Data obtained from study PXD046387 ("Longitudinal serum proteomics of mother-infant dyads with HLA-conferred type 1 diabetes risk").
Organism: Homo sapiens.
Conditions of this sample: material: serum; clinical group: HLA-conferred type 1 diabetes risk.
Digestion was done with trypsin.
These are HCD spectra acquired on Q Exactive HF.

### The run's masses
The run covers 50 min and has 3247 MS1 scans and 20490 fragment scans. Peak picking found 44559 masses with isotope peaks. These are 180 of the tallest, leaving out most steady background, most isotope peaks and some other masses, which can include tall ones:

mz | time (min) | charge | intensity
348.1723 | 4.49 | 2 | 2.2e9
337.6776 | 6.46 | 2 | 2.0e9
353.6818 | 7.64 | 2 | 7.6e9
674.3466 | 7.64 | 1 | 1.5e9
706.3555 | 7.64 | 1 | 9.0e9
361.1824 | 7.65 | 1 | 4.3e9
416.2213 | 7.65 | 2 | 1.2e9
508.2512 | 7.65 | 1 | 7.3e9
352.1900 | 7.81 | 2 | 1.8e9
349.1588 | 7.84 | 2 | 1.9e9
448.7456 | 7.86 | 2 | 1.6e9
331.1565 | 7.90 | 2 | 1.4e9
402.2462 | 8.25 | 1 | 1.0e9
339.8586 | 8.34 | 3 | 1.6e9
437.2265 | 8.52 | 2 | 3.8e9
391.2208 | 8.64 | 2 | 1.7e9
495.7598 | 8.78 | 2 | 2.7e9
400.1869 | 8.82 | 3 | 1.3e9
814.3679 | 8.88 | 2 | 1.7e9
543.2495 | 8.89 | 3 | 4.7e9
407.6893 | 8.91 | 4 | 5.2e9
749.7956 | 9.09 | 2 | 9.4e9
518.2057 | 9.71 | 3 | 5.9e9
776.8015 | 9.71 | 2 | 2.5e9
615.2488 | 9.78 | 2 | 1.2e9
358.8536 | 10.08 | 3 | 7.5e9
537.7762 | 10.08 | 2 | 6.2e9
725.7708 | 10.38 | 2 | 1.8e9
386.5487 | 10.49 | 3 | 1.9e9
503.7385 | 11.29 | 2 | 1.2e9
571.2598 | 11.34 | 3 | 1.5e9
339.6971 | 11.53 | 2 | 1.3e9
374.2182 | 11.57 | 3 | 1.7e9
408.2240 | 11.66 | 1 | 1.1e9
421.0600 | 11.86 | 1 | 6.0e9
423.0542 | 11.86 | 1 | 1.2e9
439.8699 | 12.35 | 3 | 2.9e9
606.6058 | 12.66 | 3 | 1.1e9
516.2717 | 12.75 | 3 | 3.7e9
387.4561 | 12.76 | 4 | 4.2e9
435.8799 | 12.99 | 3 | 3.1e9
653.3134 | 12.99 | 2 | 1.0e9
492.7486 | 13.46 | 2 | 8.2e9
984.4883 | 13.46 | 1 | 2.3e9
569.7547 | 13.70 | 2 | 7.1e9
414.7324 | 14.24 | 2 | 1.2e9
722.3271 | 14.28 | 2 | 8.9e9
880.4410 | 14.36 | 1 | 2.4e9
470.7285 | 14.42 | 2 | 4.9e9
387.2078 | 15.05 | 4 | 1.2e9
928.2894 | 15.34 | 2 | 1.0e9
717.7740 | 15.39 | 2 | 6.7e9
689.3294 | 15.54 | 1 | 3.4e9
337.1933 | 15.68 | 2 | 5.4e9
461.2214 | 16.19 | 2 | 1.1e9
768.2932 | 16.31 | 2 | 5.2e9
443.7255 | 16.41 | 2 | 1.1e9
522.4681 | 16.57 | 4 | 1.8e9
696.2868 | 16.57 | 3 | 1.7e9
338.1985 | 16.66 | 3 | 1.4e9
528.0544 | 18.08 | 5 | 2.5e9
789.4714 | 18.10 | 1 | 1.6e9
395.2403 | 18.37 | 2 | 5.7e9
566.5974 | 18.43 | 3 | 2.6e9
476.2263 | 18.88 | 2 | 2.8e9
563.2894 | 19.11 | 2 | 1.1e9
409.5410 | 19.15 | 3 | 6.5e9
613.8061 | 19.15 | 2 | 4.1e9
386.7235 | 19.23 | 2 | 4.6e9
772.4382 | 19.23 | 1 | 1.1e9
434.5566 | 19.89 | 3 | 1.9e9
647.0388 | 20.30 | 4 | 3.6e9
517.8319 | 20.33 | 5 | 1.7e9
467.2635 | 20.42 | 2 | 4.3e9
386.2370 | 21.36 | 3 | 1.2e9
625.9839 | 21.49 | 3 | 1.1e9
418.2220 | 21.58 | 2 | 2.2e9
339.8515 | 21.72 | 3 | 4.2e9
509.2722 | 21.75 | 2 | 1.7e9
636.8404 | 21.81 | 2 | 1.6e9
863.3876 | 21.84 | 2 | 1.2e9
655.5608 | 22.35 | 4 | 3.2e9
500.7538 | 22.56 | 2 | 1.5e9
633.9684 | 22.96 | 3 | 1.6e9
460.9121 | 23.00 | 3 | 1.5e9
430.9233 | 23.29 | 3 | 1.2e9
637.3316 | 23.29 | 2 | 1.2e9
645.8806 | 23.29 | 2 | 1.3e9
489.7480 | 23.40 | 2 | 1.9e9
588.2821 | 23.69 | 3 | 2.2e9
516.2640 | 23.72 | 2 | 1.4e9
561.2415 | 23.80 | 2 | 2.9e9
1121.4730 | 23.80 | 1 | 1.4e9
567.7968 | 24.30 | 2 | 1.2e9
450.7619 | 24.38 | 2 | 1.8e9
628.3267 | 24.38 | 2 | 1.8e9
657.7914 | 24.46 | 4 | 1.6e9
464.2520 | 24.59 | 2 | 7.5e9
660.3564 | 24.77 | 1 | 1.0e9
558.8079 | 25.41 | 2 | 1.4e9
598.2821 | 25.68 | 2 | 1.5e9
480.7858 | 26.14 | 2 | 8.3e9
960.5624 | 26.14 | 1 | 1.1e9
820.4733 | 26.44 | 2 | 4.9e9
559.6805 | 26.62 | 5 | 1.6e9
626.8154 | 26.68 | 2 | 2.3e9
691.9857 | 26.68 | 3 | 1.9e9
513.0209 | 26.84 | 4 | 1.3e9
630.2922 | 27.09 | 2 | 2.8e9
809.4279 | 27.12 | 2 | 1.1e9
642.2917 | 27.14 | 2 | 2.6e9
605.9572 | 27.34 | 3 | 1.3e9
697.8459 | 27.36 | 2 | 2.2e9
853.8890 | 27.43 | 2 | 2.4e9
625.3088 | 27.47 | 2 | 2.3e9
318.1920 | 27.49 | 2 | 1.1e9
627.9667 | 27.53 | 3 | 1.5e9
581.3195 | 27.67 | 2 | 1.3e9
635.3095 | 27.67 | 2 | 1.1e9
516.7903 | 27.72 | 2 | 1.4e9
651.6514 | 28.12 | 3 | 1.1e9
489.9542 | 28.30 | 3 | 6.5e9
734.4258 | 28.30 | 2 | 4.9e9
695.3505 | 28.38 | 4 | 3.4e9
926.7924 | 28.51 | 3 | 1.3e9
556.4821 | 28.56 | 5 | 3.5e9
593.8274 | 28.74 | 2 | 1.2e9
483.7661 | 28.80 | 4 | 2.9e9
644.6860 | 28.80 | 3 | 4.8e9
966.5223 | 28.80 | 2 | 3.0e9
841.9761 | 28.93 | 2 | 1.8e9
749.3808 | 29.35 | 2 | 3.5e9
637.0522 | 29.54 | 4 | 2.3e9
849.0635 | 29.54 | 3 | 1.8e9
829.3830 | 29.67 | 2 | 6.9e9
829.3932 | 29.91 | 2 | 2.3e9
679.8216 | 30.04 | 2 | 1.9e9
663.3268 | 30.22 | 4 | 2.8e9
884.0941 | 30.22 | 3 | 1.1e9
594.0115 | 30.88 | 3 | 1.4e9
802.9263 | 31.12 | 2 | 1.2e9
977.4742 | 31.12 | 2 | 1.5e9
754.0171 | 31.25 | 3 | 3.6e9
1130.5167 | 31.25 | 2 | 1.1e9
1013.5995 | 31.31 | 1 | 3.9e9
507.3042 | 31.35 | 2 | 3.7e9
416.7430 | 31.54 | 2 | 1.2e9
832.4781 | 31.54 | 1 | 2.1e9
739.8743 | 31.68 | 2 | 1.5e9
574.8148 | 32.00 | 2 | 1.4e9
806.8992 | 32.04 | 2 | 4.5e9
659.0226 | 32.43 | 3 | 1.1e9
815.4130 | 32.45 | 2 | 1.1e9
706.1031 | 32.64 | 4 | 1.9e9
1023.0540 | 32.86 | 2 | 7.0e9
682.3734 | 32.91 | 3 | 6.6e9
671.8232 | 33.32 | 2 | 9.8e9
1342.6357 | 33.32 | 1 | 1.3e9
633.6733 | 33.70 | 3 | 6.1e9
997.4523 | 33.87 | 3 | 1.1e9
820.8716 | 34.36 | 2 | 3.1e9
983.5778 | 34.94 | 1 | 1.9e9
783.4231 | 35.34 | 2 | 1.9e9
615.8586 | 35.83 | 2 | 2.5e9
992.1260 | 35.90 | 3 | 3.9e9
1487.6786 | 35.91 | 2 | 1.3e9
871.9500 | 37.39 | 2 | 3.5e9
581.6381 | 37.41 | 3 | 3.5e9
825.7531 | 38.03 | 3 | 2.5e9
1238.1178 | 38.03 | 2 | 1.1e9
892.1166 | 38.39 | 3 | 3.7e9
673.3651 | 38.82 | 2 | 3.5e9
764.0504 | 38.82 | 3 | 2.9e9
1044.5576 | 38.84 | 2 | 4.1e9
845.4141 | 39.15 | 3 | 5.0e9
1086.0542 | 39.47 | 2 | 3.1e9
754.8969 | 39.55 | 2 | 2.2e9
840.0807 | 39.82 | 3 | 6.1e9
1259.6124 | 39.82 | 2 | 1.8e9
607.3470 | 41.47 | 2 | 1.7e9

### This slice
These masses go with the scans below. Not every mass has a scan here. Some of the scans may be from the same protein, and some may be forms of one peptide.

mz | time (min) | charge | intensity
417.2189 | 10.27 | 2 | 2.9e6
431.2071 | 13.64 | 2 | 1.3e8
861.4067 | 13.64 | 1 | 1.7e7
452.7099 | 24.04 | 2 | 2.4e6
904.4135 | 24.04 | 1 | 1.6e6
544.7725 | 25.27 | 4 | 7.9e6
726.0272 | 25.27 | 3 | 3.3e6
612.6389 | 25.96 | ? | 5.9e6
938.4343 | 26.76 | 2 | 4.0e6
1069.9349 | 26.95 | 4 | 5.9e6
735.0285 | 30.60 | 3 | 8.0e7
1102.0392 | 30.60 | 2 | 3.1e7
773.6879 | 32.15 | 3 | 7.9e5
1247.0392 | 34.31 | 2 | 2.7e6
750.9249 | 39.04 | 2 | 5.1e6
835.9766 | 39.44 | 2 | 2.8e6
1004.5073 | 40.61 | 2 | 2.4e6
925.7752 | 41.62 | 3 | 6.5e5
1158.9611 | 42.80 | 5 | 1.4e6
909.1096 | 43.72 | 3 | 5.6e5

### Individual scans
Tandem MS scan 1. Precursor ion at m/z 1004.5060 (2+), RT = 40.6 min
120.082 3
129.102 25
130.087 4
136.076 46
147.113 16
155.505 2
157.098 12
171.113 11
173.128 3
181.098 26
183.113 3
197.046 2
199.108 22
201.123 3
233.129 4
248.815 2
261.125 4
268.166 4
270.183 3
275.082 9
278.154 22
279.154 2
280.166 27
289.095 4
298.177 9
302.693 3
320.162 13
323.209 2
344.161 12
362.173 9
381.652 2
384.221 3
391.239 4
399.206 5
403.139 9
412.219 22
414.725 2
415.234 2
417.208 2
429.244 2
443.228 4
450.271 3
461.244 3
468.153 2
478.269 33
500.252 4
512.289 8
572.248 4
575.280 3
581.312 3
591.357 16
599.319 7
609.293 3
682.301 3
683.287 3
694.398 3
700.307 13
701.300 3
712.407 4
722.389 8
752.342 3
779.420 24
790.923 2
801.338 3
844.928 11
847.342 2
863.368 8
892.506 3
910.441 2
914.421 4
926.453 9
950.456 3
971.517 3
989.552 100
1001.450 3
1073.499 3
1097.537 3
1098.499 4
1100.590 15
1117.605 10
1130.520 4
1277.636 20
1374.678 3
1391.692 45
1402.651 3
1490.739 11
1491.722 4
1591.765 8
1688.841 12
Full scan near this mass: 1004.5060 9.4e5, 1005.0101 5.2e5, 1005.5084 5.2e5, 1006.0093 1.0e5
Proposed peptide: [+43.0058]-IYPTVNC[+57.0215]QPLGMISLMK [85%]
Marked peaks: 989.552: y9+ | 136.076: Y immonium | 1391.692: y12+ | 478.269: y4+ | 280.166: int. PTV-H2O | 181.098: int. PT-H2O | 129.102: a1+ | 779.420: y7+ | 278.154: y2+ | 199.108: int. PT | 412.219: int. PTVN | 1277.636: y11+ | 147.113: y1+ | 591.357: y5+ | 1100.590: y10-NH3+ | 320.162: b2+ | 700.307: int. PTVNC[+57.0215]Q | 157.098: b1+ | 344.161: int. YPT-H2O | 1688.841: y15+ | 844.928: y15++ | 1490.739: y13+ | 171.113: int. LG | 1117.605: y10+ | 362.173: int. YPT | 298.177: int. PTV | 403.139: int. NC[+57.0215]Q | 275.082: int. NC[+57.0215] | 926.453: y16++ | 722.389: y6+ | 512.289: int. PLGMI | 599.319: b5-H2O+ | 399.206: b3-H2O+ | 572.248: int. PTVNC[+57.0215] | 289.095: int. C[+57.0215]Q | 391.239: y3+ | 261.125: y2-NH3+ | 1098.499: b9-H2O+ | 500.252: b4-H2O+ | 268.166: int. PLG | 130.087: y1-NH3+ | 201.123: int. TV | 1374.678: y12-NH3+ | 173.128: int. TV-CO | 892.506: y8+ | 1001.450: b8-H2O+ | 461.244: y4-NH3+ | 183.113: int. TV-H2O | 415.234: int. LGMI | 417.208: b3+

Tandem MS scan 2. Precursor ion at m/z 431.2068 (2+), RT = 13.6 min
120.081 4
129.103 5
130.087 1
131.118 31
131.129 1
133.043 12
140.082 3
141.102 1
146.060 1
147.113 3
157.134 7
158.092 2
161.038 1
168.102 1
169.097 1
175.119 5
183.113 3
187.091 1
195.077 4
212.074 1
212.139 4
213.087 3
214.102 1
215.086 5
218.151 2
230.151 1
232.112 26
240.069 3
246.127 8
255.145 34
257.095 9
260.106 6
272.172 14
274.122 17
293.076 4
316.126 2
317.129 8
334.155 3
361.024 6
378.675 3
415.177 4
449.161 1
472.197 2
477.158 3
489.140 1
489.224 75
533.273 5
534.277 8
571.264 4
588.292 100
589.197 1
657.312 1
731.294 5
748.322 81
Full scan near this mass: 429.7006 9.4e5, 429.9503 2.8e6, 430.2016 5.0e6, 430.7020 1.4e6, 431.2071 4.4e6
Proposed peptide: IC[+57.0215]VGC[+57.0215]PR [99%]
Marked peaks: 588.292: y5+ | 748.322: y6+ | 489.224: y4+ | 255.145: y2-NH3+ | 232.112: int. C[+57.0215]V-CO | 274.122: b2+ | 272.172: y2+ | 133.043: C(cam) immonium | 246.127: a2+ | 317.129: int. C[+57.0215]VG | 260.106: int. C[+57.0215]V | 731.294: y6-NH3+ | 175.119: y1+ | 415.177: y3-NH3+ | 571.264: y5-NH3+ | 477.158: int. C[+57.0215]VGC[+57.0215] | 158.092: y1-NH3+ | 472.197: y4-NH3+

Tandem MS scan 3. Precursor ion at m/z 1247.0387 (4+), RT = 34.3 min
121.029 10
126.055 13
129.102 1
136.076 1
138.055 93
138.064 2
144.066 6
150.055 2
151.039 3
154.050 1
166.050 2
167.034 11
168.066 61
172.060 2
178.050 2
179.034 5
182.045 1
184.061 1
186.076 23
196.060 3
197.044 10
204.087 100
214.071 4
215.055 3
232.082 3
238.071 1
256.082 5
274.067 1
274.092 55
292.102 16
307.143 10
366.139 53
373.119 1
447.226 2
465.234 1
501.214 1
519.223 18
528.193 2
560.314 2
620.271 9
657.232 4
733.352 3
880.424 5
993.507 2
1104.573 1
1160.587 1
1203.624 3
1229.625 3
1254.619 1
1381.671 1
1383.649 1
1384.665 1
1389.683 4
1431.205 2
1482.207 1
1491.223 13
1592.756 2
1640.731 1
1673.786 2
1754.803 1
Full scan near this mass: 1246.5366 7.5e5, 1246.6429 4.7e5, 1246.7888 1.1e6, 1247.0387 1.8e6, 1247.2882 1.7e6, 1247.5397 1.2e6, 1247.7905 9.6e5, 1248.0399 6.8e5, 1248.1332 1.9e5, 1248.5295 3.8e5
Proposed peptide: ITYSIVQTN[+2204.7724]C[+57.0215]SKENFLFLTPDC[+57.0215]K at M+2 [90%]
Marked peaks: 204.087: HexNAc | 138.055: HexNAc fragment | 168.066: HexNAc-2H2O | 274.092: NeuAc-H2O | 366.139: HexHexNAc | 186.076: HexNAc-H2O | 519.223: y4+ | 292.102: NeuAc | 1491.223: Y1++ | 307.143: y2+ | 620.271: y5+ | 144.066: HexNAc fragment | 880.424: y7+ | 657.232: HexHexNAcNeuAc | 1389.683: Y0++ | 733.352: y6+ | 993.507: y8+ | 528.193: Hex2HexNAc | 1592.756: Y2++ | 447.226: b4-H2O+ | 1673.786: Y3++ | 1383.649: y11+ | 1254.619: y10+ | 465.234: b4+ | 373.119: int. PDC[+57.0215] | 136.076: Y immonium | 129.102: y1-H2O+ | 501.214: y4-H2O+ | 1754.803: Y4++

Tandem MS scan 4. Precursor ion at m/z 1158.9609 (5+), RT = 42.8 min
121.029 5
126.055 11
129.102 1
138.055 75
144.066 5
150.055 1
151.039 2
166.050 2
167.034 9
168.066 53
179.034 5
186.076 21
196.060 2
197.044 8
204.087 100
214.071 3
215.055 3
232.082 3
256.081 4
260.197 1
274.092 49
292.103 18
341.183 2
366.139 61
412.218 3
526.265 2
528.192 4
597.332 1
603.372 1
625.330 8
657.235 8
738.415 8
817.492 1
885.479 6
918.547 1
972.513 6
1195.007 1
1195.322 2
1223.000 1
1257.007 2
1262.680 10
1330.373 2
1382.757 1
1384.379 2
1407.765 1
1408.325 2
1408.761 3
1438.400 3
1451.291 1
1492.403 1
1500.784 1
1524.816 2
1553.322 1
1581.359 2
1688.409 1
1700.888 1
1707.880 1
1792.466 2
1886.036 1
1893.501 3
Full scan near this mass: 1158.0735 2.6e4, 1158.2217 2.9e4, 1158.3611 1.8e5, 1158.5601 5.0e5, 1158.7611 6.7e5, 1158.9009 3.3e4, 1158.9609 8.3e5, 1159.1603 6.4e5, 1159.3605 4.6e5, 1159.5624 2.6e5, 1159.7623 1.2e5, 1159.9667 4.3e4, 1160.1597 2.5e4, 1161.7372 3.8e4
Proposed peptide: APDKNVIFSPLSISTALAFLSLGAHNTTLTEILK with an N-glycan of about 2206 Da, composition not settled, taking the precursor as the M+2 isotope peak [90%]
Marked peaks: 204.087: HexNAc | 138.055: HexNAc fragment | 366.139: HexHexNAc | 168.066: HexNAc-2H2O | 274.092: NeuAc-H2O | 186.076: HexNAc-H2O | 292.103: NeuAc | 1262.680: Y1+++ | 657.235: HexHexNAcNeuAc | 738.415: b7+ | 625.330: b6+ | 972.513: b9+ | 885.479: b8+ | 144.066: HexNAc fragment | 528.192: Hex2HexNAc | 412.218: b4+ | 1893.501: Y1++ | 1438.400: Y4+++ | 1330.373: Y2+++ | 1384.379: Y3+++ | 341.183: int. PDK | 526.265: b5+ | 260.197: y2+ | 603.372: y5+ | 1382.757: b13+ | 918.547: y8+ | 817.492: y7+ | 597.332: a6+ | 129.102: y1-H2O+ | 1195.007: Y0+++

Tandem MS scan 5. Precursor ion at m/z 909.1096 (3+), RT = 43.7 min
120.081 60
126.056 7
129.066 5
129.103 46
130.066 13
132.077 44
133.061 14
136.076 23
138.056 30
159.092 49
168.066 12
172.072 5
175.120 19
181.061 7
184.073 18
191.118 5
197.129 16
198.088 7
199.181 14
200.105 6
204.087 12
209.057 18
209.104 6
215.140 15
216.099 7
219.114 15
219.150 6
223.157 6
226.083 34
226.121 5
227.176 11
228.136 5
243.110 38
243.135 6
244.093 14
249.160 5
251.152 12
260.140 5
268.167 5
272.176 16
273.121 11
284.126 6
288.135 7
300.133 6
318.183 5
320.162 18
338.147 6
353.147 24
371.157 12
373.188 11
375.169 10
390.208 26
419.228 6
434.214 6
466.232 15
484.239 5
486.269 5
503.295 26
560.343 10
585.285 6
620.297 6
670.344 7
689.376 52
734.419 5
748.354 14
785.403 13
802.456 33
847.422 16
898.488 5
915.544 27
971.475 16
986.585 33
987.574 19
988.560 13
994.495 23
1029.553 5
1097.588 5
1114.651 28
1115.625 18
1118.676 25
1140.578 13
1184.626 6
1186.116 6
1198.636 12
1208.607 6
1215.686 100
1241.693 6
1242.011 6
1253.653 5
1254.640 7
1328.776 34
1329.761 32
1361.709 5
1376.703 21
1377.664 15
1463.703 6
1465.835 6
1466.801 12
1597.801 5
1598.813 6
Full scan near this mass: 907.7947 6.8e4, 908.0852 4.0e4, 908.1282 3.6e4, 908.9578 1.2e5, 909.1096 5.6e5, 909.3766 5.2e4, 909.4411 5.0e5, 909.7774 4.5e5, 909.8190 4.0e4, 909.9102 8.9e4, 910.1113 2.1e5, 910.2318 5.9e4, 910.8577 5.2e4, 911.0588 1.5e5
Proposed peptide: [-18.0106]-ESATITC[+57.0215]LVTGFSPADVFVQWMQR [75%]
Marked peaks: 120.081: F immonium | 159.092: W immonium | 353.147: b4-H2O+ | 994.495: y7+ | 1376.703: y11+ | 175.120: y1+ | 847.422: y6+ | 466.232: b5-H2O+ | 748.354: y5+ | 371.157: b4+ | 181.061: b2-H2O+ | 1208.607: y9+ | 620.297: y4+ | 1463.703: y12+ | 434.214: y3+ | 585.285: b6+ | 484.239: b5+

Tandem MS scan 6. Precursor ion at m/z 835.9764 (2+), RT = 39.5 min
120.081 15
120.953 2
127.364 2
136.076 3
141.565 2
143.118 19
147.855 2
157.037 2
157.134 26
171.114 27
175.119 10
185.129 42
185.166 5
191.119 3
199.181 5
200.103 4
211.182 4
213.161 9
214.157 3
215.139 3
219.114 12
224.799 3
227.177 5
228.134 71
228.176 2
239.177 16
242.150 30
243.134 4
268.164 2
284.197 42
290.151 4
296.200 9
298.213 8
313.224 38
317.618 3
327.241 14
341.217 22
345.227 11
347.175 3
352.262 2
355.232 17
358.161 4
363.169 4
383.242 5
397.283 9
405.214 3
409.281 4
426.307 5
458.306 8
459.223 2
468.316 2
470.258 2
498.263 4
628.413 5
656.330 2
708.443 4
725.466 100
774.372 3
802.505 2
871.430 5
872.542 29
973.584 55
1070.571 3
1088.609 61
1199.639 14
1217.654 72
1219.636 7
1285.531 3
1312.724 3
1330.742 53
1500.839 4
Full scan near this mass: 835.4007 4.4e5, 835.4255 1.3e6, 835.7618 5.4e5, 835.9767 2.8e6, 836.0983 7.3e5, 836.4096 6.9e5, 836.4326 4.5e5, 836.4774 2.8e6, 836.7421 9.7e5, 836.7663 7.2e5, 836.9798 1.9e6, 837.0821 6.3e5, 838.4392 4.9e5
Proposed peptide: VAGLLEDTFPGLLGLR [99%]
Marked peaks: 725.466: y7+ | 1217.654: y11+ | 228.134: b3+ | 1088.609: y10+ | 973.584: y9+ | 1330.742: y12+ | 284.197: int. GLL | 313.224: a4+ | 242.150: int. AGL | 872.542: y8+ | 171.114: b2+ | 341.217: b4+ | 143.118: a2+ | 355.232: int. AGLL | 120.081: F immonium | 1199.639: y11-H2O+ | 345.227: y3+ | 175.119: y1+ | 397.283: int. LLGL | 458.306: y4+ | 199.181: int. LL-CO | 628.413: y6+ | 227.177: int. LL | 358.161: int. LED | 243.134: int. LE | 708.443: y7-NH3+ | 1500.839: y14+ | 1312.724: y12-H2O+ | 215.139: int. LE-CO | 268.164: int. PGL

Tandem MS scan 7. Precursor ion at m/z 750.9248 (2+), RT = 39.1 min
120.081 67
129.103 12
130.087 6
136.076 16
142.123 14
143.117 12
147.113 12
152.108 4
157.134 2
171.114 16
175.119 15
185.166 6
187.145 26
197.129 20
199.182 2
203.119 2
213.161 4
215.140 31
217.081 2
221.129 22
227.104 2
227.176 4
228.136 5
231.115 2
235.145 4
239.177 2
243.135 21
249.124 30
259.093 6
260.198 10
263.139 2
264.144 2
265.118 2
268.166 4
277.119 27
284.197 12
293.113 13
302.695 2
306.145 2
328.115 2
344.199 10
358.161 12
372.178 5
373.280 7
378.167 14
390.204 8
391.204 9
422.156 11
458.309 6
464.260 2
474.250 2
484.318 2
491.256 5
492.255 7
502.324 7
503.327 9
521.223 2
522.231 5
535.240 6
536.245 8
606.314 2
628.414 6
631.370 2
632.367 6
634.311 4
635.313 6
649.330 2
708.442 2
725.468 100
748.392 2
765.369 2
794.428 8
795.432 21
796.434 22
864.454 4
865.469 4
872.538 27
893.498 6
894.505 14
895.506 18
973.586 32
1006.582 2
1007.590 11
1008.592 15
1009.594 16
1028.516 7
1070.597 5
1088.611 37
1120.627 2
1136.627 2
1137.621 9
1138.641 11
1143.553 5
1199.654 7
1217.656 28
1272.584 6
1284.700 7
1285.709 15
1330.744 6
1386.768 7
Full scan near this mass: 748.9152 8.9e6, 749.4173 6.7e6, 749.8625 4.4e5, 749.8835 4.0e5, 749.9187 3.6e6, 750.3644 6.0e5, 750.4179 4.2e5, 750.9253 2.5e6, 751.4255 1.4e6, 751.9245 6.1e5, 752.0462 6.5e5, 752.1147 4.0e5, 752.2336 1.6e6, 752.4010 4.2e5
Against scan 6, this peptide measures about 170.10 Da lighter. Recurring here: that scan's y4+, y6+, y7+, y8+, y9+, y10+, y11+ and y12+. Moved by the same mass: scan 6's b4+ to 171.114 (b2+ here).
Proposed peptide: GLLEDTFPGLLGLR [99%]
Marked peaks: 725.468: y7+ | 120.081: F immonium | 1088.611: y10+ | 973.586: y9+ | 1217.656: y11+ | 872.538: y8+ | 171.114: b2+ | 175.119: y1+ | 143.117: a2+ | 284.197: b3+ | 358.161: int. LED | 1199.654: y11-H2O+ | 1330.744: y12+ | 628.414: y6+ | 458.309: y4+ | 1070.597: y10-H2O+ | 268.166: int. PGL | 708.442: y7-NH3+

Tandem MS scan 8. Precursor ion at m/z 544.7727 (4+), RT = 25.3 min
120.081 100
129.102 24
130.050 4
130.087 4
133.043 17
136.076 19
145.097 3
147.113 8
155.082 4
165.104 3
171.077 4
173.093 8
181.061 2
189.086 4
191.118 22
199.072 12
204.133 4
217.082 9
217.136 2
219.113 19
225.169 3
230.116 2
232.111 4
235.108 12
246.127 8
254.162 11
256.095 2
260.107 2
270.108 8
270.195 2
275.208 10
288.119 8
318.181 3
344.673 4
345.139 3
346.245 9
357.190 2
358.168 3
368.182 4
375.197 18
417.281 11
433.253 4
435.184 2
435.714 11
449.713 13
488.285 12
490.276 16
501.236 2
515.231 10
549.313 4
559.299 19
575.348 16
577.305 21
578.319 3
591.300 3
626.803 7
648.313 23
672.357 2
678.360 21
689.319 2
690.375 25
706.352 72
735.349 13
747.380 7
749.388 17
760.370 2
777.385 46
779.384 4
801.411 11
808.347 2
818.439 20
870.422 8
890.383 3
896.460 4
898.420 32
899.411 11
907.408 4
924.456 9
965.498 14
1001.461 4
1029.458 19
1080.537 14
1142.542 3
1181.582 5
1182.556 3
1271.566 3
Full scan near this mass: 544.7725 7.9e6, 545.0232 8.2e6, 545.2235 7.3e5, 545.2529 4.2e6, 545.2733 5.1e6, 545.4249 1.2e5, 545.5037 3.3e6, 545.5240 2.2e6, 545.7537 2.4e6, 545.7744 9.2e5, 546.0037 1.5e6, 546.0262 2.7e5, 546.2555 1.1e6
Proposed peptide: RLYGSEAFATDFQDSAAAKK [99%]
Marked peaks: 120.081: F immonium | 706.352: b6+ | 777.385: b7+ | 690.375: y7+ | 129.102: y1-H2O+ | 191.118: int. AF-CO | 577.305: b5+ | 678.360: a6+ | 818.439: y8+ | 559.299: b5-H2O+ | 219.113: int. AF | 136.076: Y immonium | 749.388: a7+ | 575.348: y6+ | 490.276: b4+ | 1080.537: y10+ | 965.498: y9+ | 735.349: b13-NH3++ | 199.072: int. SE-H2O | 801.411: y8-NH3+ | 417.281: y4+ | 275.208: y2+ | 217.082: int. SE | 346.245: y3+ | 924.456: b8+ | 288.119: int. SEA | 173.093: int. AT | 270.108: int. SEA-H2O | 147.113: y1+ | 626.803: y12++ | 1181.582: y11+ | 907.408: b17-NH3++ | 896.460: a8+ | 344.673: b6-H2O++ | 433.253: b3+ | 130.087: y1-NH3+ | 155.082: int. AT-H2O | 189.086: int. SE-CO | 549.313: a5+ | 345.139: int. GSEA | 145.097: int. AT-CO | 591.300: y11++ | 672.357: y7-H2O+ | 435.184: int. SEAF | 689.319: b6-NH3+ | 270.195: b2+ | 760.370: b7-NH3+
Likely interfering peptide: RPHETGGYMLEC[+57.0215]VC[+57.0215]LGNGK [z=4] - 204.133: y2+ | 254.162: b2+ | 375.197: y4+ | 488.285: y5+ | 648.313: y6+ | 747.380: y7+ | 898.420: b8+ | 1029.458: b9+ | 1142.542: b10+

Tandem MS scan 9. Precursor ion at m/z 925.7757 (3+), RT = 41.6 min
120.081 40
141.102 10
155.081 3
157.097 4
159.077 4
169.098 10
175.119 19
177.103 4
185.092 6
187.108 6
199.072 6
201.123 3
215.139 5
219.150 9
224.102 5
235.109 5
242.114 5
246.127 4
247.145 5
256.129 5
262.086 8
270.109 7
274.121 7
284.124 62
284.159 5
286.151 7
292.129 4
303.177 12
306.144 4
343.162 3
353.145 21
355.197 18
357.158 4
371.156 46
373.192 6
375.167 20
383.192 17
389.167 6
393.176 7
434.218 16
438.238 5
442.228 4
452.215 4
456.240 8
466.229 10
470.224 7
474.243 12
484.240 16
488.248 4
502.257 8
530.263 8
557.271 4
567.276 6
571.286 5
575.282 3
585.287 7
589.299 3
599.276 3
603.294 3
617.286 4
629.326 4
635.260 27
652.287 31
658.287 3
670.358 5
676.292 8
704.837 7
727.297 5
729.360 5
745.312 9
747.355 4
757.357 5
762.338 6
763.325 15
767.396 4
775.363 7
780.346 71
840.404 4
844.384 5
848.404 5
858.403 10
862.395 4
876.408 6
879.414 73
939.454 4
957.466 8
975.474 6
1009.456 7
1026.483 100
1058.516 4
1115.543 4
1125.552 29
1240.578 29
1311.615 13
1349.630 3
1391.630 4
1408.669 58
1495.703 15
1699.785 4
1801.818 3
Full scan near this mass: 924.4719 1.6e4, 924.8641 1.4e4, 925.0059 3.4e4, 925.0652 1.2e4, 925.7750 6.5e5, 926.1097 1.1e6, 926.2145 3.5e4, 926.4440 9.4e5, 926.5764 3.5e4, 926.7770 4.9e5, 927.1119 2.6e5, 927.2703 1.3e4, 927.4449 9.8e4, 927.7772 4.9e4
Proposed peptide: ESATITC[+57.0215]LVTGFSPADVFVQW[+31.9898]MQR [90%]
Marked peaks: 1026.483: y7+ | 879.414: y6+ | 780.346: y5+ | 284.124: int. PAD | 1408.669: y11+ | 371.156: b4-H2O+ | 120.081: F immonium | 652.287: y4+ | 1240.578: y9+ | 1125.552: y8+ | 635.260: y4-NH3+ | 375.167: int. ITC[+57.0215] | 175.119: y1+ | 383.192: int. PADV | 434.218: y3+ | 484.240: b5-H2O+ | 1495.703: y12+ | 763.325: b7+ | 1311.615: y10+ | 303.177: y2+ | 858.403: b8-H2O+ | 169.098: int. PA | 141.102: int. PA-CO | 745.312: b7-H2O+ | 219.150: int. VF-CO | 957.466: b9-H2O+ | 262.086: int. TC[+57.0215] | 530.263: int. PADVF | 585.287: b6-H2O+ | 704.837: y11++ | 274.121: int. C[+57.0215]L | 1009.456: y7-NH3+ | 393.176: int. TGFS | 270.109: b3-H2O+ | 286.151: y2-NH3+ | 199.072: b2-H2O+ | 975.474: b9+ | 389.167: b4+ | 876.408: b8+ | 373.192: int. C[+57.0215]LV | 185.092: int. SP | 256.129: int. SPA | 215.139: int. TI | 247.145: int. VF | 235.109: int. FS | 862.395: y6-NH3+ | 306.144: int. TGF | 1391.630: y11-NH3+ | 292.129: int. GFS | 1058.516: b10-H2O+ | 629.326: int. PADVFV | 159.077: int. SA | 246.127: int. C[+57.0215]L-CO | 1699.785: y14+ | 357.158: int. ITC[+57.0215]-H2O | 1115.543: b11-H2O+ | 157.097: int. SP-CO | 201.123: int. VT | 1349.630: b13-H2O+ | 603.294: b6+

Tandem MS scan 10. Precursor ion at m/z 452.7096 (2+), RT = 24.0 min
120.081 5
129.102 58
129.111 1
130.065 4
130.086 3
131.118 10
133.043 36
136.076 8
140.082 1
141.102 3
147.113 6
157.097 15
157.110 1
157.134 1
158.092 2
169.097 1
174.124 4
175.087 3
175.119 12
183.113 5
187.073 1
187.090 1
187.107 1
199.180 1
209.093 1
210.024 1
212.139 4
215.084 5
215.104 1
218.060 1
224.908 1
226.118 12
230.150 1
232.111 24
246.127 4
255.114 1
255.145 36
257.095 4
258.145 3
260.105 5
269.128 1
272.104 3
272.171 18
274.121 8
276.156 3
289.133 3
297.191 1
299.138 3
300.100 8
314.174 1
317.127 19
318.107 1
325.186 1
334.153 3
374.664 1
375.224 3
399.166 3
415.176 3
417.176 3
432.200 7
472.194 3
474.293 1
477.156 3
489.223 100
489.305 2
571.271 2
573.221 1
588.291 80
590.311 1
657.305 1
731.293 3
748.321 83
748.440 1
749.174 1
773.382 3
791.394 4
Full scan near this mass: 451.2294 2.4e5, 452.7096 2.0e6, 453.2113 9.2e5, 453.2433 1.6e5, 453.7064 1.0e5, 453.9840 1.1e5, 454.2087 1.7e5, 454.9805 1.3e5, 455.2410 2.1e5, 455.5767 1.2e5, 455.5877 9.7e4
Against scan 2, this peptide measures about 43.01 Da heavier. Recurring here: scan 2's y1+, y2+, y4+, y5+ and y6+. Shifted by that mass: scan 2's b2+ to 317.127.
Proposed peptide: [+43.0058]-IC[+57.0215]VGC[+57.0215]PR [85%]
Marked peaks: 489.223: y4+ | 748.321: y6+ | 588.291: y5+ | 129.102: a1+ | 255.145: y2-NH3+ | 133.043: C(cam) immonium | 232.111: int. C[+57.0215]V-CO | 317.127: b2+ | 272.171: y2+ | 157.097: b1+ | 175.119: y1+ | 432.200: y3+ | 260.105: int. C[+57.0215]V | 415.176: y3-NH3+ | 731.293: y6-NH3+ | 289.133: a2+ | 472.194: y4-NH3+ | 477.156: int. C[+57.0215]VGC[+57.0215] | 158.092: y1-NH3+ | 374.664: y6++ | 218.060: int. GC[+57.0215] | 157.110: y1-H2O+

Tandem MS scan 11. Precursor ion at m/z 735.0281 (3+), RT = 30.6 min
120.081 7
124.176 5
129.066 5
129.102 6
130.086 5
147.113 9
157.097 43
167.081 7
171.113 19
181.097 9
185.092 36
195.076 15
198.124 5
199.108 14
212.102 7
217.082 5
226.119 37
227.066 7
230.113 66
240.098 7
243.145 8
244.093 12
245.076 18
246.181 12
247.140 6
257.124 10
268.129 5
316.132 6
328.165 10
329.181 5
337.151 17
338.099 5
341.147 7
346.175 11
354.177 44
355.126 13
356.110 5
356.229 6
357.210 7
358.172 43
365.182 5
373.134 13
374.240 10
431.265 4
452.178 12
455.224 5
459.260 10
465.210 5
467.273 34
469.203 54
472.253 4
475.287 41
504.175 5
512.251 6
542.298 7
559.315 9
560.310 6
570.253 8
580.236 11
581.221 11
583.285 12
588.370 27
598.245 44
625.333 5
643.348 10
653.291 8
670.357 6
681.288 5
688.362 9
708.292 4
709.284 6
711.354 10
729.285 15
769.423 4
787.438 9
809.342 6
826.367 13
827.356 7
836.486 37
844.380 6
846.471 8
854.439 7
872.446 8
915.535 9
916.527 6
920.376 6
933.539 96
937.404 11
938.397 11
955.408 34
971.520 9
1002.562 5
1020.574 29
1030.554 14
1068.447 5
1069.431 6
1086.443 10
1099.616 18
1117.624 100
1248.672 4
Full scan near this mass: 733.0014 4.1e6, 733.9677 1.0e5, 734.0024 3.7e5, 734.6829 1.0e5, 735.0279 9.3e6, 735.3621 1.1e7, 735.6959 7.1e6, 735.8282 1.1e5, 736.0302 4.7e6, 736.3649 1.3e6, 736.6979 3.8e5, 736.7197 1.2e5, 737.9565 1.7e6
Proposed peptide: TQQPQQDEMPSPTFLTQVK [99%]
Marked peaks: 1117.624: y10+ | 933.539: y8+ | 230.113: b2+ | 469.203: int. PQQD | 354.177: int. QQP | 598.245: int. PQQDE | 157.097: int. PS-CO | 358.172: b3+ | 475.287: y4+ | 226.119: int. QP | 836.486: y7+ | 185.092: int. PS | 467.273: y8++ | 955.408: b8+ | 1020.574: y9+ | 588.370: y5+ | 171.113: int. PT-CO | 245.076: int. DE | 1099.616: y10-H2O+ | 729.285: int. PQQDEM | 199.108: int. PT | 373.134: int. QDE | 355.126: int. QDE-H2O | 826.367: b7+ | 583.285: b5+ | 244.093: int. QD | 246.181: y2+ | 346.175: int. PTF | 937.404: b8-H2O+ | 257.124: int. QQ | 328.165: int. PTF-H2O | 459.260: int. PTFL | 643.348: int. PSPTFL | 374.240: y3+ | 1086.443: b9+ | 181.097: int. PT-H2O | 688.362: int. PTFLTQ | 147.113: y1+ | 915.535: y8-H2O+ | 559.315: y10++ | 357.210: y3-NH3+ | 167.081: int. PS-H2O | 120.081: F immonium | 341.147: b3-NH3+ | 212.102: b2-H2O+ | 227.066: int. DE-H2O | 356.229: y3-H2O+ | 809.342: b7-NH3+ | 129.102: y1-H2O+ | 316.132: int. MPS | 1069.431: b9-NH3+ | 560.310: int. PTFLT | 198.124: int. QP-CO | 130.086: y1-NH3+ | 1068.447: b9-H2O+ | 329.181: int. TQV | 1002.562: y9-H2O+ | 504.175: int. QDEM | 455.224: b4+ | 217.082: int. DE-CO | 1248.672: y11+

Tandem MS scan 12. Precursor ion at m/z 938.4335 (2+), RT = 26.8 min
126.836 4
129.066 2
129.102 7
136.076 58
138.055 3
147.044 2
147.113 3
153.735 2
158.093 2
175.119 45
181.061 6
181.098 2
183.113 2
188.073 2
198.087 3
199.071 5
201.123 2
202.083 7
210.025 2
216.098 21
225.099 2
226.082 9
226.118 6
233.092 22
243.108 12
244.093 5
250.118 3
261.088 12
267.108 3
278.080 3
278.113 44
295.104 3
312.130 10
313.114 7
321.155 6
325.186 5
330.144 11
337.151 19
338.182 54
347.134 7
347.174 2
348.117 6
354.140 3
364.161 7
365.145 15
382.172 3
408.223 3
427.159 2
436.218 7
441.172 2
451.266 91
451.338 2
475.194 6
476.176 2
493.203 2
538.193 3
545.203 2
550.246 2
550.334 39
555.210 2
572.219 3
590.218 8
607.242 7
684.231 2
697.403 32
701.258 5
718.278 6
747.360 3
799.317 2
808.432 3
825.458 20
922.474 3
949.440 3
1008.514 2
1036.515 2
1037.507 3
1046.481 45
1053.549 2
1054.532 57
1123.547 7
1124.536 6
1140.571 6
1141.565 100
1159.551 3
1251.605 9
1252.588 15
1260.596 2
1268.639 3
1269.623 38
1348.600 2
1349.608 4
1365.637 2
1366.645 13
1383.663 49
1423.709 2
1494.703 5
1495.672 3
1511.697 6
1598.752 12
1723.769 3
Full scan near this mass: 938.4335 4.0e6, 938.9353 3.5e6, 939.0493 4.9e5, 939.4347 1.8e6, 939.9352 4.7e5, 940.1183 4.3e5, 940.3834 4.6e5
Proposed peptide: YNSQNQSNN[+0.9840]QFVLYR [50%] / YNSQNQSN[+0.9840]NQFVLYR [45%]
Marked peaks, taking the likeliest candidate: 1141.565: y9+ | 451.266: y3+ | 136.076: Y immonium | 1054.532: y8+ | 338.182: y2+ | 1383.663: y11+ | 175.119: y1+ | 278.113: b2+ | 550.334: y4+ | 1269.623: y10+ | 697.403: y5+ | 216.098: int. SQ | 825.458: y6+ | 337.151: a3+ | 365.145: b3+ | 1252.588: y10-NH3+ | 1366.645: y11-NH3+ | 243.108: int. QN | 1598.752: y13+ | 261.088: b2-NH3+ | 1251.605: y10-H2O+ | 590.218: b5-NH3+ | 607.242: b5+ | 347.134: b3-H2O+ | 1123.547: y9-H2O+ | 202.083: int. NS | 718.278: b6-NH3+ | 1124.536: y9-NH3+ | 475.194: b4-H2O+ | 321.155: y2-NH3+ | 348.117: b3-NH3+ | 1494.703: y12-NH3+ | 244.093: int. N[+0.9840]Q | 1037.507: y8-NH3+ | 198.087: int. SQ-H2O | 808.432: y6-NH3+ | 250.118: a2+ | 747.360: y12-H2O++ | 493.203: b4+ | 476.176: b4-NH3+ | 158.093: y1-NH3+

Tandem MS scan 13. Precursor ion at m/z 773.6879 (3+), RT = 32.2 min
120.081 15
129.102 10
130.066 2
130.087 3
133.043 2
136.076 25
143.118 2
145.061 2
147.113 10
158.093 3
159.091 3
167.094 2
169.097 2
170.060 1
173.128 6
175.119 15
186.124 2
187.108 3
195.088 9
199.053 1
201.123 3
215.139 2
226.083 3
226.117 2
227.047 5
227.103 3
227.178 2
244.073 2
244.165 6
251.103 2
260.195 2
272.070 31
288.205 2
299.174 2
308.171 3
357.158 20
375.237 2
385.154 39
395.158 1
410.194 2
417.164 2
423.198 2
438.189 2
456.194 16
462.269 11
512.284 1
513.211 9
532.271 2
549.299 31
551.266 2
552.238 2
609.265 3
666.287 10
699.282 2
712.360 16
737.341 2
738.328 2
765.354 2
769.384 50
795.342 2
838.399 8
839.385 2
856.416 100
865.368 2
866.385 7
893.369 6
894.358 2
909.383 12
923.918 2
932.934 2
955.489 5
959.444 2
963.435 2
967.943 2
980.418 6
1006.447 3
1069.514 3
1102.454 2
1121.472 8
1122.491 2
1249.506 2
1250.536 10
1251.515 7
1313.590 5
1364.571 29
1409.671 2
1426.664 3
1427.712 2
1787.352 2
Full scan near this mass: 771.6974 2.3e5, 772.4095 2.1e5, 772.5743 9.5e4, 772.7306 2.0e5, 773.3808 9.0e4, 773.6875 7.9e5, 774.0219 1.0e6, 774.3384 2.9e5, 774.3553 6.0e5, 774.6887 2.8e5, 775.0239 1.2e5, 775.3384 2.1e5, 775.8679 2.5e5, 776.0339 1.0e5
Proposed peptide: C[+57.0215]Q[-17.0265]IAGWGHLDENVSGYSSSLR [75%]
Marked peaks: 856.416: y8+ | 769.384: y7+ | 385.154: b3+ | 272.070: b2+ | 549.299: y5+ | 1364.571: b12+ | 136.076: Y immonium | 357.158: a3+ | 712.360: y6+ | 456.194: b4+ | 175.119: y1+ | 462.269: y4+ | 1250.536: b11+ | 513.211: b5+ | 195.088: int. GH | 1121.472: b10+ | 838.399: y8-H2O+ | 893.369: b8+ | 173.128: int. SL-CO | 1313.590: y12+ | 955.489: y9+ | 1426.664: y13+ | 1006.447: b9+ | 1069.514: y10+ | 159.091: W immonium | 158.093: y1-NH3+ | 201.123: int. SL | 308.171: int. GHL | 187.108: int. VS | 552.238: b10-H2O++ | 795.342: b15-H2O++ | 423.198: int. GHLD | 133.043: a1+ | 532.271: y5-NH3+ | 923.918: y17-NH3++ | 251.103: int. YS | 167.094: int. GH-CO | 145.061: int. SG | 438.189: b4-H2O+ | 959.444: y18-NH3++ | 244.073: a2+ | 839.385: y8-NH3+ | 967.943: y18++ | 169.097: int. VS-H2O | 1409.671: y13-NH3+ | 699.282: b6+ | 375.237: y3+ | 288.205: y2+ | 395.158: int. SGYS

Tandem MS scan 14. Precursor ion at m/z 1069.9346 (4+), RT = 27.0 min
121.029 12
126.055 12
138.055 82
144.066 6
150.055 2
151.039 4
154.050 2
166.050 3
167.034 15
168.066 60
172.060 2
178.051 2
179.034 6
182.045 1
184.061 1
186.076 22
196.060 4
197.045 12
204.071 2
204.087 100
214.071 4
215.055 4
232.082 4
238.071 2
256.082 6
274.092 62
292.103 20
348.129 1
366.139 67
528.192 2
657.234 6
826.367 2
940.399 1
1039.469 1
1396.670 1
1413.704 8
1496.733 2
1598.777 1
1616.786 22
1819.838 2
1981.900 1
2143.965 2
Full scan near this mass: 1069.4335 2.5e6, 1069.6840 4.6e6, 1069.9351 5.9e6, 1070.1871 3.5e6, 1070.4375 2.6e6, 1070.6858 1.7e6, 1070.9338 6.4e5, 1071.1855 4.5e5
Proposed peptide: no confident match

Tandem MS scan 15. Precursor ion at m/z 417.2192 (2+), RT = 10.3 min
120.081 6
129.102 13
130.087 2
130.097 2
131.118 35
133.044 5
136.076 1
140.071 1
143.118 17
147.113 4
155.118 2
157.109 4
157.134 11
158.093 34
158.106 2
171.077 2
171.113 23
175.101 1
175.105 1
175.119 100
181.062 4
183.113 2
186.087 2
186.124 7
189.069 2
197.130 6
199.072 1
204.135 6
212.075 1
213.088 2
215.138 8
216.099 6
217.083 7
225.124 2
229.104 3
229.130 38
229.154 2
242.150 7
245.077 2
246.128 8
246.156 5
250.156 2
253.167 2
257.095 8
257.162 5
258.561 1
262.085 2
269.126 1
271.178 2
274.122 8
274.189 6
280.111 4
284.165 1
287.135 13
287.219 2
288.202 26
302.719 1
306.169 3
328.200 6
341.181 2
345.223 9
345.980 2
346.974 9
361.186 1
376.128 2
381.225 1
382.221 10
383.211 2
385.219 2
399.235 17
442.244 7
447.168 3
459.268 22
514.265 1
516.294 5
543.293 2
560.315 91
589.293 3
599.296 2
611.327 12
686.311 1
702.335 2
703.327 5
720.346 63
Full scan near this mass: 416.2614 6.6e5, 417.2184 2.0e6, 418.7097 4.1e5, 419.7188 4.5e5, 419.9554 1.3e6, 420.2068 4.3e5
Proposed peptide: LC[+57.0215]TNAVR [99%]
Marked peaks: 175.119: y1+ | 560.315: y5+ | 720.346: y6+ | 158.093: y1-NH3+ | 171.113: int. AV | 459.268: y4+ | 143.118: int. AV-CO | 287.135: int. TNA | 345.223: y3+ | 274.122: b2+ | 246.128: a2+ | 442.244: y4-NH3+ | 328.200: y3-NH3+ | 274.189: y2+ | 216.099: int. TN | 257.162: y2-NH3+ | 133.044: C(cam) immonium | 157.109: y1-H2O+ | 447.168: int. C[+57.0215]TNA | 543.293: y5-NH3+ | 702.335: y6-H2O+ | 376.128: int. C[+57.0215]TN | 262.085: int. C[+57.0215]T | 186.087: int. NA | 269.126: int. TNA-H2O

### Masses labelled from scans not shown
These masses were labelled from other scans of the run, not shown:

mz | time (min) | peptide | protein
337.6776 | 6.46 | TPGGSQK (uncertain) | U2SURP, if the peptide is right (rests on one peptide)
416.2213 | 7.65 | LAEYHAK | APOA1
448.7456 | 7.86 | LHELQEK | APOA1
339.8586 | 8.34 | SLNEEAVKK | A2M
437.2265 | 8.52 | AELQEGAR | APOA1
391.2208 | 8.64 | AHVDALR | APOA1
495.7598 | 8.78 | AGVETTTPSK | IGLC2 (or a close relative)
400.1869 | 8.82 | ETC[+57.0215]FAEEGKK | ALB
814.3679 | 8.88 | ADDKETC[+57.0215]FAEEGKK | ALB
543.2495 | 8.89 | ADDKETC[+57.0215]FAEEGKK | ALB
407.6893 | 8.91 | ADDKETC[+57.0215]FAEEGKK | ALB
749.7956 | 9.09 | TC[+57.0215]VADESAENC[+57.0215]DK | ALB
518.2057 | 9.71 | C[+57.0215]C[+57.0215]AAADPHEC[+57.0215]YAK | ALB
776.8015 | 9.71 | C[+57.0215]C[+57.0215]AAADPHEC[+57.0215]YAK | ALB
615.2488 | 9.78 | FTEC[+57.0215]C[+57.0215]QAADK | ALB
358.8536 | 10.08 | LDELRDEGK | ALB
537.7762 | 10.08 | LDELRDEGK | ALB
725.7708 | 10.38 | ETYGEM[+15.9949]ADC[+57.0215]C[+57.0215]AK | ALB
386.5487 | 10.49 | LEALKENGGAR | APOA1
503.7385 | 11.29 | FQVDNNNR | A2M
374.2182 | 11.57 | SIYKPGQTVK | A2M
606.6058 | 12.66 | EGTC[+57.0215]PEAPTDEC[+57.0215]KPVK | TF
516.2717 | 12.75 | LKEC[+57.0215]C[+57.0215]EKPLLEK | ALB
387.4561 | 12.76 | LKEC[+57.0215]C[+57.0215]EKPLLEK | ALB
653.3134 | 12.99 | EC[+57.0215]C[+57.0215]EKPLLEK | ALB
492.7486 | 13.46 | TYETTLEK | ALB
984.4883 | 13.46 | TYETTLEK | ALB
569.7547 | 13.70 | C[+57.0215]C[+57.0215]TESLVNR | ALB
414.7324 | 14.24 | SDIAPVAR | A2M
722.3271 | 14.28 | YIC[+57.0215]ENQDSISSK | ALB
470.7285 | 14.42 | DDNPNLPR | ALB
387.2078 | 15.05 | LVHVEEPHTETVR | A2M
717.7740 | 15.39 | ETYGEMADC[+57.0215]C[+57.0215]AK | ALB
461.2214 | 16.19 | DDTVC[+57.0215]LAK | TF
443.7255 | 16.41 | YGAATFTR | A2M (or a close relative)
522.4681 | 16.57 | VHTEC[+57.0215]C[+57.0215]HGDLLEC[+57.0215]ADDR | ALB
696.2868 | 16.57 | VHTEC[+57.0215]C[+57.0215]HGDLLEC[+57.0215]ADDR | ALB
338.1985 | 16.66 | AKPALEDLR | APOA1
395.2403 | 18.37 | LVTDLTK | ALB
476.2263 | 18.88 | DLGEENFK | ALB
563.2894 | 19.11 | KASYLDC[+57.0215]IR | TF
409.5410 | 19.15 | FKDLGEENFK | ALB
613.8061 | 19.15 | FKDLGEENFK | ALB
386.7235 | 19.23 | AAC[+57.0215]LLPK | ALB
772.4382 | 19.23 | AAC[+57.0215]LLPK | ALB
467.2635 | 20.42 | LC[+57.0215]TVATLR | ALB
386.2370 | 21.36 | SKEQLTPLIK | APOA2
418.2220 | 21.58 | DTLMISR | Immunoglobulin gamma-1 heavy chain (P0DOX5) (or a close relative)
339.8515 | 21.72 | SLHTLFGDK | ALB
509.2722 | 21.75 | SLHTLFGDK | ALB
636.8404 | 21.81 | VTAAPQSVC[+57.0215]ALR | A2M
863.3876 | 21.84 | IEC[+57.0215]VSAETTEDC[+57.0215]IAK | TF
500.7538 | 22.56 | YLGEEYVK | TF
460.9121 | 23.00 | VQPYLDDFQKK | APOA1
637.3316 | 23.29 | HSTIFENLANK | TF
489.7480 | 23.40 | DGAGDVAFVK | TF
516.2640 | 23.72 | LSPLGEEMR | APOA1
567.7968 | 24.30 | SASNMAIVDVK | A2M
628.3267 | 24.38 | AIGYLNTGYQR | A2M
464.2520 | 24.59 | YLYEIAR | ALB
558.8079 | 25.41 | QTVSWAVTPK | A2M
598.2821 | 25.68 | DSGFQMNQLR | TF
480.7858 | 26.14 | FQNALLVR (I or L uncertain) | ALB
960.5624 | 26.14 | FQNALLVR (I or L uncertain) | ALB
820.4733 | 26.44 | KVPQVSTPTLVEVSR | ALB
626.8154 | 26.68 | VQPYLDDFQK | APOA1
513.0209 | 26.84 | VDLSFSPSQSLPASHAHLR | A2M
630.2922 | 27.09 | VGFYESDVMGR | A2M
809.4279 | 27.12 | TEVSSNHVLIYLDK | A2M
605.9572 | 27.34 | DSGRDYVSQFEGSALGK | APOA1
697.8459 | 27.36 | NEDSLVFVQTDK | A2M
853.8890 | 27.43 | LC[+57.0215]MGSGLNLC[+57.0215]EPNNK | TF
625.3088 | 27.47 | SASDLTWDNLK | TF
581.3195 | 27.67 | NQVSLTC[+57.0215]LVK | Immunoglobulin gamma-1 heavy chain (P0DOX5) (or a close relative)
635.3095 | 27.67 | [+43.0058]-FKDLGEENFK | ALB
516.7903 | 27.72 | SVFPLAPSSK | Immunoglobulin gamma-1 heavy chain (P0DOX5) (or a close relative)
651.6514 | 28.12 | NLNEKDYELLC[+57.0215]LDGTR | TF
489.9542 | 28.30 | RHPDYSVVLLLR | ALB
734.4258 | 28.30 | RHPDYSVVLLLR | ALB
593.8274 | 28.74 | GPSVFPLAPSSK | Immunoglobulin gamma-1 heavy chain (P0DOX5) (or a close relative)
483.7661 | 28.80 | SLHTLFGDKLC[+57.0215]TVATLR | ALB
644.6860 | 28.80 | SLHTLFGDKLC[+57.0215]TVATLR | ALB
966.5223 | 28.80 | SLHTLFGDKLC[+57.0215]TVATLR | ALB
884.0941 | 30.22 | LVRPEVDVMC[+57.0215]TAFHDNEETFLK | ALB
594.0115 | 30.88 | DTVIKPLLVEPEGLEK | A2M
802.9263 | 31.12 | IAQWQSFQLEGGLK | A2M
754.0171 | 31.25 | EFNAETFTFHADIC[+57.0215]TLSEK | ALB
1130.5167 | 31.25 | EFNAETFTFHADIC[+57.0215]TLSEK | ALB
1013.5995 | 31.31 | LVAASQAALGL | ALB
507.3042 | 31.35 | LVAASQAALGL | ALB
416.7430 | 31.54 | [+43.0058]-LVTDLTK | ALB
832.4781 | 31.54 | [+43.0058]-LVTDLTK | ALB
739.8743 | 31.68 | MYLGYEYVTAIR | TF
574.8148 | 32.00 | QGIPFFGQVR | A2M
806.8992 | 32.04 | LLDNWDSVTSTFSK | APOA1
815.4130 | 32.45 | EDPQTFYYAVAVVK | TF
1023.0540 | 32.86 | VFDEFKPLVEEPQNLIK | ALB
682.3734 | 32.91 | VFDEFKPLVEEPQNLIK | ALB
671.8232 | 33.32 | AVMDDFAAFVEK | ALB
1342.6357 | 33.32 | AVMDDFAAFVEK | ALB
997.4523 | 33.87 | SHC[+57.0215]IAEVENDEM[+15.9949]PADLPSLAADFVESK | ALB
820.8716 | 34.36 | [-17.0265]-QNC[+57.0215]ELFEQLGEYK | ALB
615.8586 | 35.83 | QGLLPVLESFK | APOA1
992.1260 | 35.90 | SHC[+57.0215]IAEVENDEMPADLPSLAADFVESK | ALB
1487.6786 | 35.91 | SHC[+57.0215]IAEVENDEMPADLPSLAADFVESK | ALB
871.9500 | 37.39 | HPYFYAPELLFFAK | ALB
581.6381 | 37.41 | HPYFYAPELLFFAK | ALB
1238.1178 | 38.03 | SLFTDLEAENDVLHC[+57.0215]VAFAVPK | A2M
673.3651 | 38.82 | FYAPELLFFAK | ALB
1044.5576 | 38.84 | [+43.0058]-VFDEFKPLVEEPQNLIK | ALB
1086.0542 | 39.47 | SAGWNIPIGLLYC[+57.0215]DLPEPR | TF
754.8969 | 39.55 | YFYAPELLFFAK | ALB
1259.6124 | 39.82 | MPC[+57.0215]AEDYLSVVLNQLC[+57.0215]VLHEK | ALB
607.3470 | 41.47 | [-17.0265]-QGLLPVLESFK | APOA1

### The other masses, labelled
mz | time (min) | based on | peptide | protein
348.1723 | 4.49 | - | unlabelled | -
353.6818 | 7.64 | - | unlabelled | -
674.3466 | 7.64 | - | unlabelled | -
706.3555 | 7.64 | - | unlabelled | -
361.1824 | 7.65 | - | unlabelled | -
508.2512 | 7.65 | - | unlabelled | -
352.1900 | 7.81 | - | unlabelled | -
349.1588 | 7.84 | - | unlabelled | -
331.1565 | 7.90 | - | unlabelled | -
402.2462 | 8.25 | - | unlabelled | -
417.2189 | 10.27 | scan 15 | LC[+57.0215]TNAVR | F11
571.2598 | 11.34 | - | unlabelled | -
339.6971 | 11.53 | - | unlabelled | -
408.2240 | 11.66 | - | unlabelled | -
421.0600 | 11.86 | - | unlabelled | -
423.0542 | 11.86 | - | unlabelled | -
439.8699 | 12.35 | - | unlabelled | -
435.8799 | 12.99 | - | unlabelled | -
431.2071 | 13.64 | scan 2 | IC[+57.0215]VGC[+57.0215]PR | KNG1
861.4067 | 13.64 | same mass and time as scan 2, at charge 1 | IC[+57.0215]VGC[+57.0215]PR | KNG1
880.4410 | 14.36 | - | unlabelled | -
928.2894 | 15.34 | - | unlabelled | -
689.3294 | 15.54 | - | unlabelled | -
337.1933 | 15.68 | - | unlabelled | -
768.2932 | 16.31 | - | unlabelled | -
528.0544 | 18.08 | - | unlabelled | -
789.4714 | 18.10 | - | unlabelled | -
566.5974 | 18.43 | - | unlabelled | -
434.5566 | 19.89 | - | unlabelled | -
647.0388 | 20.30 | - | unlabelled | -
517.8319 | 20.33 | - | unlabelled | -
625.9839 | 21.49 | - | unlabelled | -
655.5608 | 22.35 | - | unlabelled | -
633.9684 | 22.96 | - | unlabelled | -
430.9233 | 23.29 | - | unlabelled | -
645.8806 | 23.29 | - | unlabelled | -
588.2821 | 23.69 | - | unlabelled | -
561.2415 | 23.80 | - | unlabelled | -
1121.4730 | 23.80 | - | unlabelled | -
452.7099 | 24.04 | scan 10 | [+43.0058]-IC[+57.0215]VGC[+57.0215]PR | KNG1
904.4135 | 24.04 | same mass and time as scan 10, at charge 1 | [+43.0058]-IC[+57.0215]VGC[+57.0215]PR | KNG1
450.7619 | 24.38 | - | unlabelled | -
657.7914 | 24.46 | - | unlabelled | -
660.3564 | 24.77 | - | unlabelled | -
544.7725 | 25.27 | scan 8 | RLYGSEAFATDFQDSAAAKK | SERPINA3
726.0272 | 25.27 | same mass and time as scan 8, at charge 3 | RLYGSEAFATDFQDSAAAKK | SERPINA3
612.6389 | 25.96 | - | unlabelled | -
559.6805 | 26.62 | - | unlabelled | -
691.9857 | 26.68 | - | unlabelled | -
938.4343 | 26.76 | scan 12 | YNSQNQSNN[+0.9840]QFVLYR (site uncertain) | KNG1
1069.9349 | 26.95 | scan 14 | unlabelled | -
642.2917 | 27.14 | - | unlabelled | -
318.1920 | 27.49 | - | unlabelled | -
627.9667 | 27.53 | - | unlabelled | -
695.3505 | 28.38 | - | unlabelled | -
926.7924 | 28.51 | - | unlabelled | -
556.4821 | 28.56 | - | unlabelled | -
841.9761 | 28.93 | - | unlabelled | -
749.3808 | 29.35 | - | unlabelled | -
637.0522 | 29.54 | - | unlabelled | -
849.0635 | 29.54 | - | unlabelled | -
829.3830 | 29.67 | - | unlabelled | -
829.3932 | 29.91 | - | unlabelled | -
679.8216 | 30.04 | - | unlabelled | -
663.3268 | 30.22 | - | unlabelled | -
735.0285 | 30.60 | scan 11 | TQQPQQDEMPSPTFLTQVK | APOC2
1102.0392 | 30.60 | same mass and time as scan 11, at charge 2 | TQQPQQDEMPSPTFLTQVK | APOC2
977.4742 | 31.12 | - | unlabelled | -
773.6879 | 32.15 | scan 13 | C[+57.0215]Q[-17.0265]IAGWGHLDENVSGYSSSLR (uncertain) | HGFAC, if the peptide is right
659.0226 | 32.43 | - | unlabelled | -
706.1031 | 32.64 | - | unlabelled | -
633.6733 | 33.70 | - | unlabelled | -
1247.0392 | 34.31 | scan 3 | ITYSIVQTN[+2204.7724]C[+57.0215]SKENFLFLTPDC[+57.0215]K at M+2 | KNG1
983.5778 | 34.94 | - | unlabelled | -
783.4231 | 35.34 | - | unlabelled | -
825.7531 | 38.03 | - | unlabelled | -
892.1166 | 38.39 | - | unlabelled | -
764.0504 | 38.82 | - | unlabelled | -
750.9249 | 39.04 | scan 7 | GLLEDTFPGLLGLR | IGFALS
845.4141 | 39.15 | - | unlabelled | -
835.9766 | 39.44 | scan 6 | VAGLLEDTFPGLLGLR | IGFALS
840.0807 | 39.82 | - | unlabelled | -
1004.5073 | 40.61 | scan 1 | [+43.0058]-IYPTVNC[+57.0215]QPLGMISLMK | KNG1
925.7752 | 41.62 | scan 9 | ESATITC[+57.0215]LVTGFSPADVFVQW[+31.9898]MQR | IGHM (or a close relative)
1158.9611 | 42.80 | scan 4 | APDKNVIFSPLSISTALAFLSLGAHNTTLTEILK, glycosylated (about 2206 Da of glycan, composition uncertain), taking the precursor as the M+2 isotope peak | SERPINA3
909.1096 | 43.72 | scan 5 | [-18.0106]-ESATITC[+57.0215]LVTGFSPADVFVQWMQR (uncertain) | IGHM (or a close relative), if the peptide is right

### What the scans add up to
- Scans 1, 2, 3, 10 and 12: 4 peptides of Kininogen-1 (KNG1, P01042). These scans cover residues 44-58, 197-219, 263-269 and 364-380 of its 644 residues.
- Scans 4 and 8: 2 peptides of Alpha-1-antichymotrypsin (SERPINA3, P01011). These scans cover residues 68-101 and 159-178 of its 423 residues.
- Scans 6 and 7: 2 peptides of Insulin-like growth factor-binding protein complex acid labile subunit (IGFALS, P35858). These scans cover residues 278-293 of its 605 residues.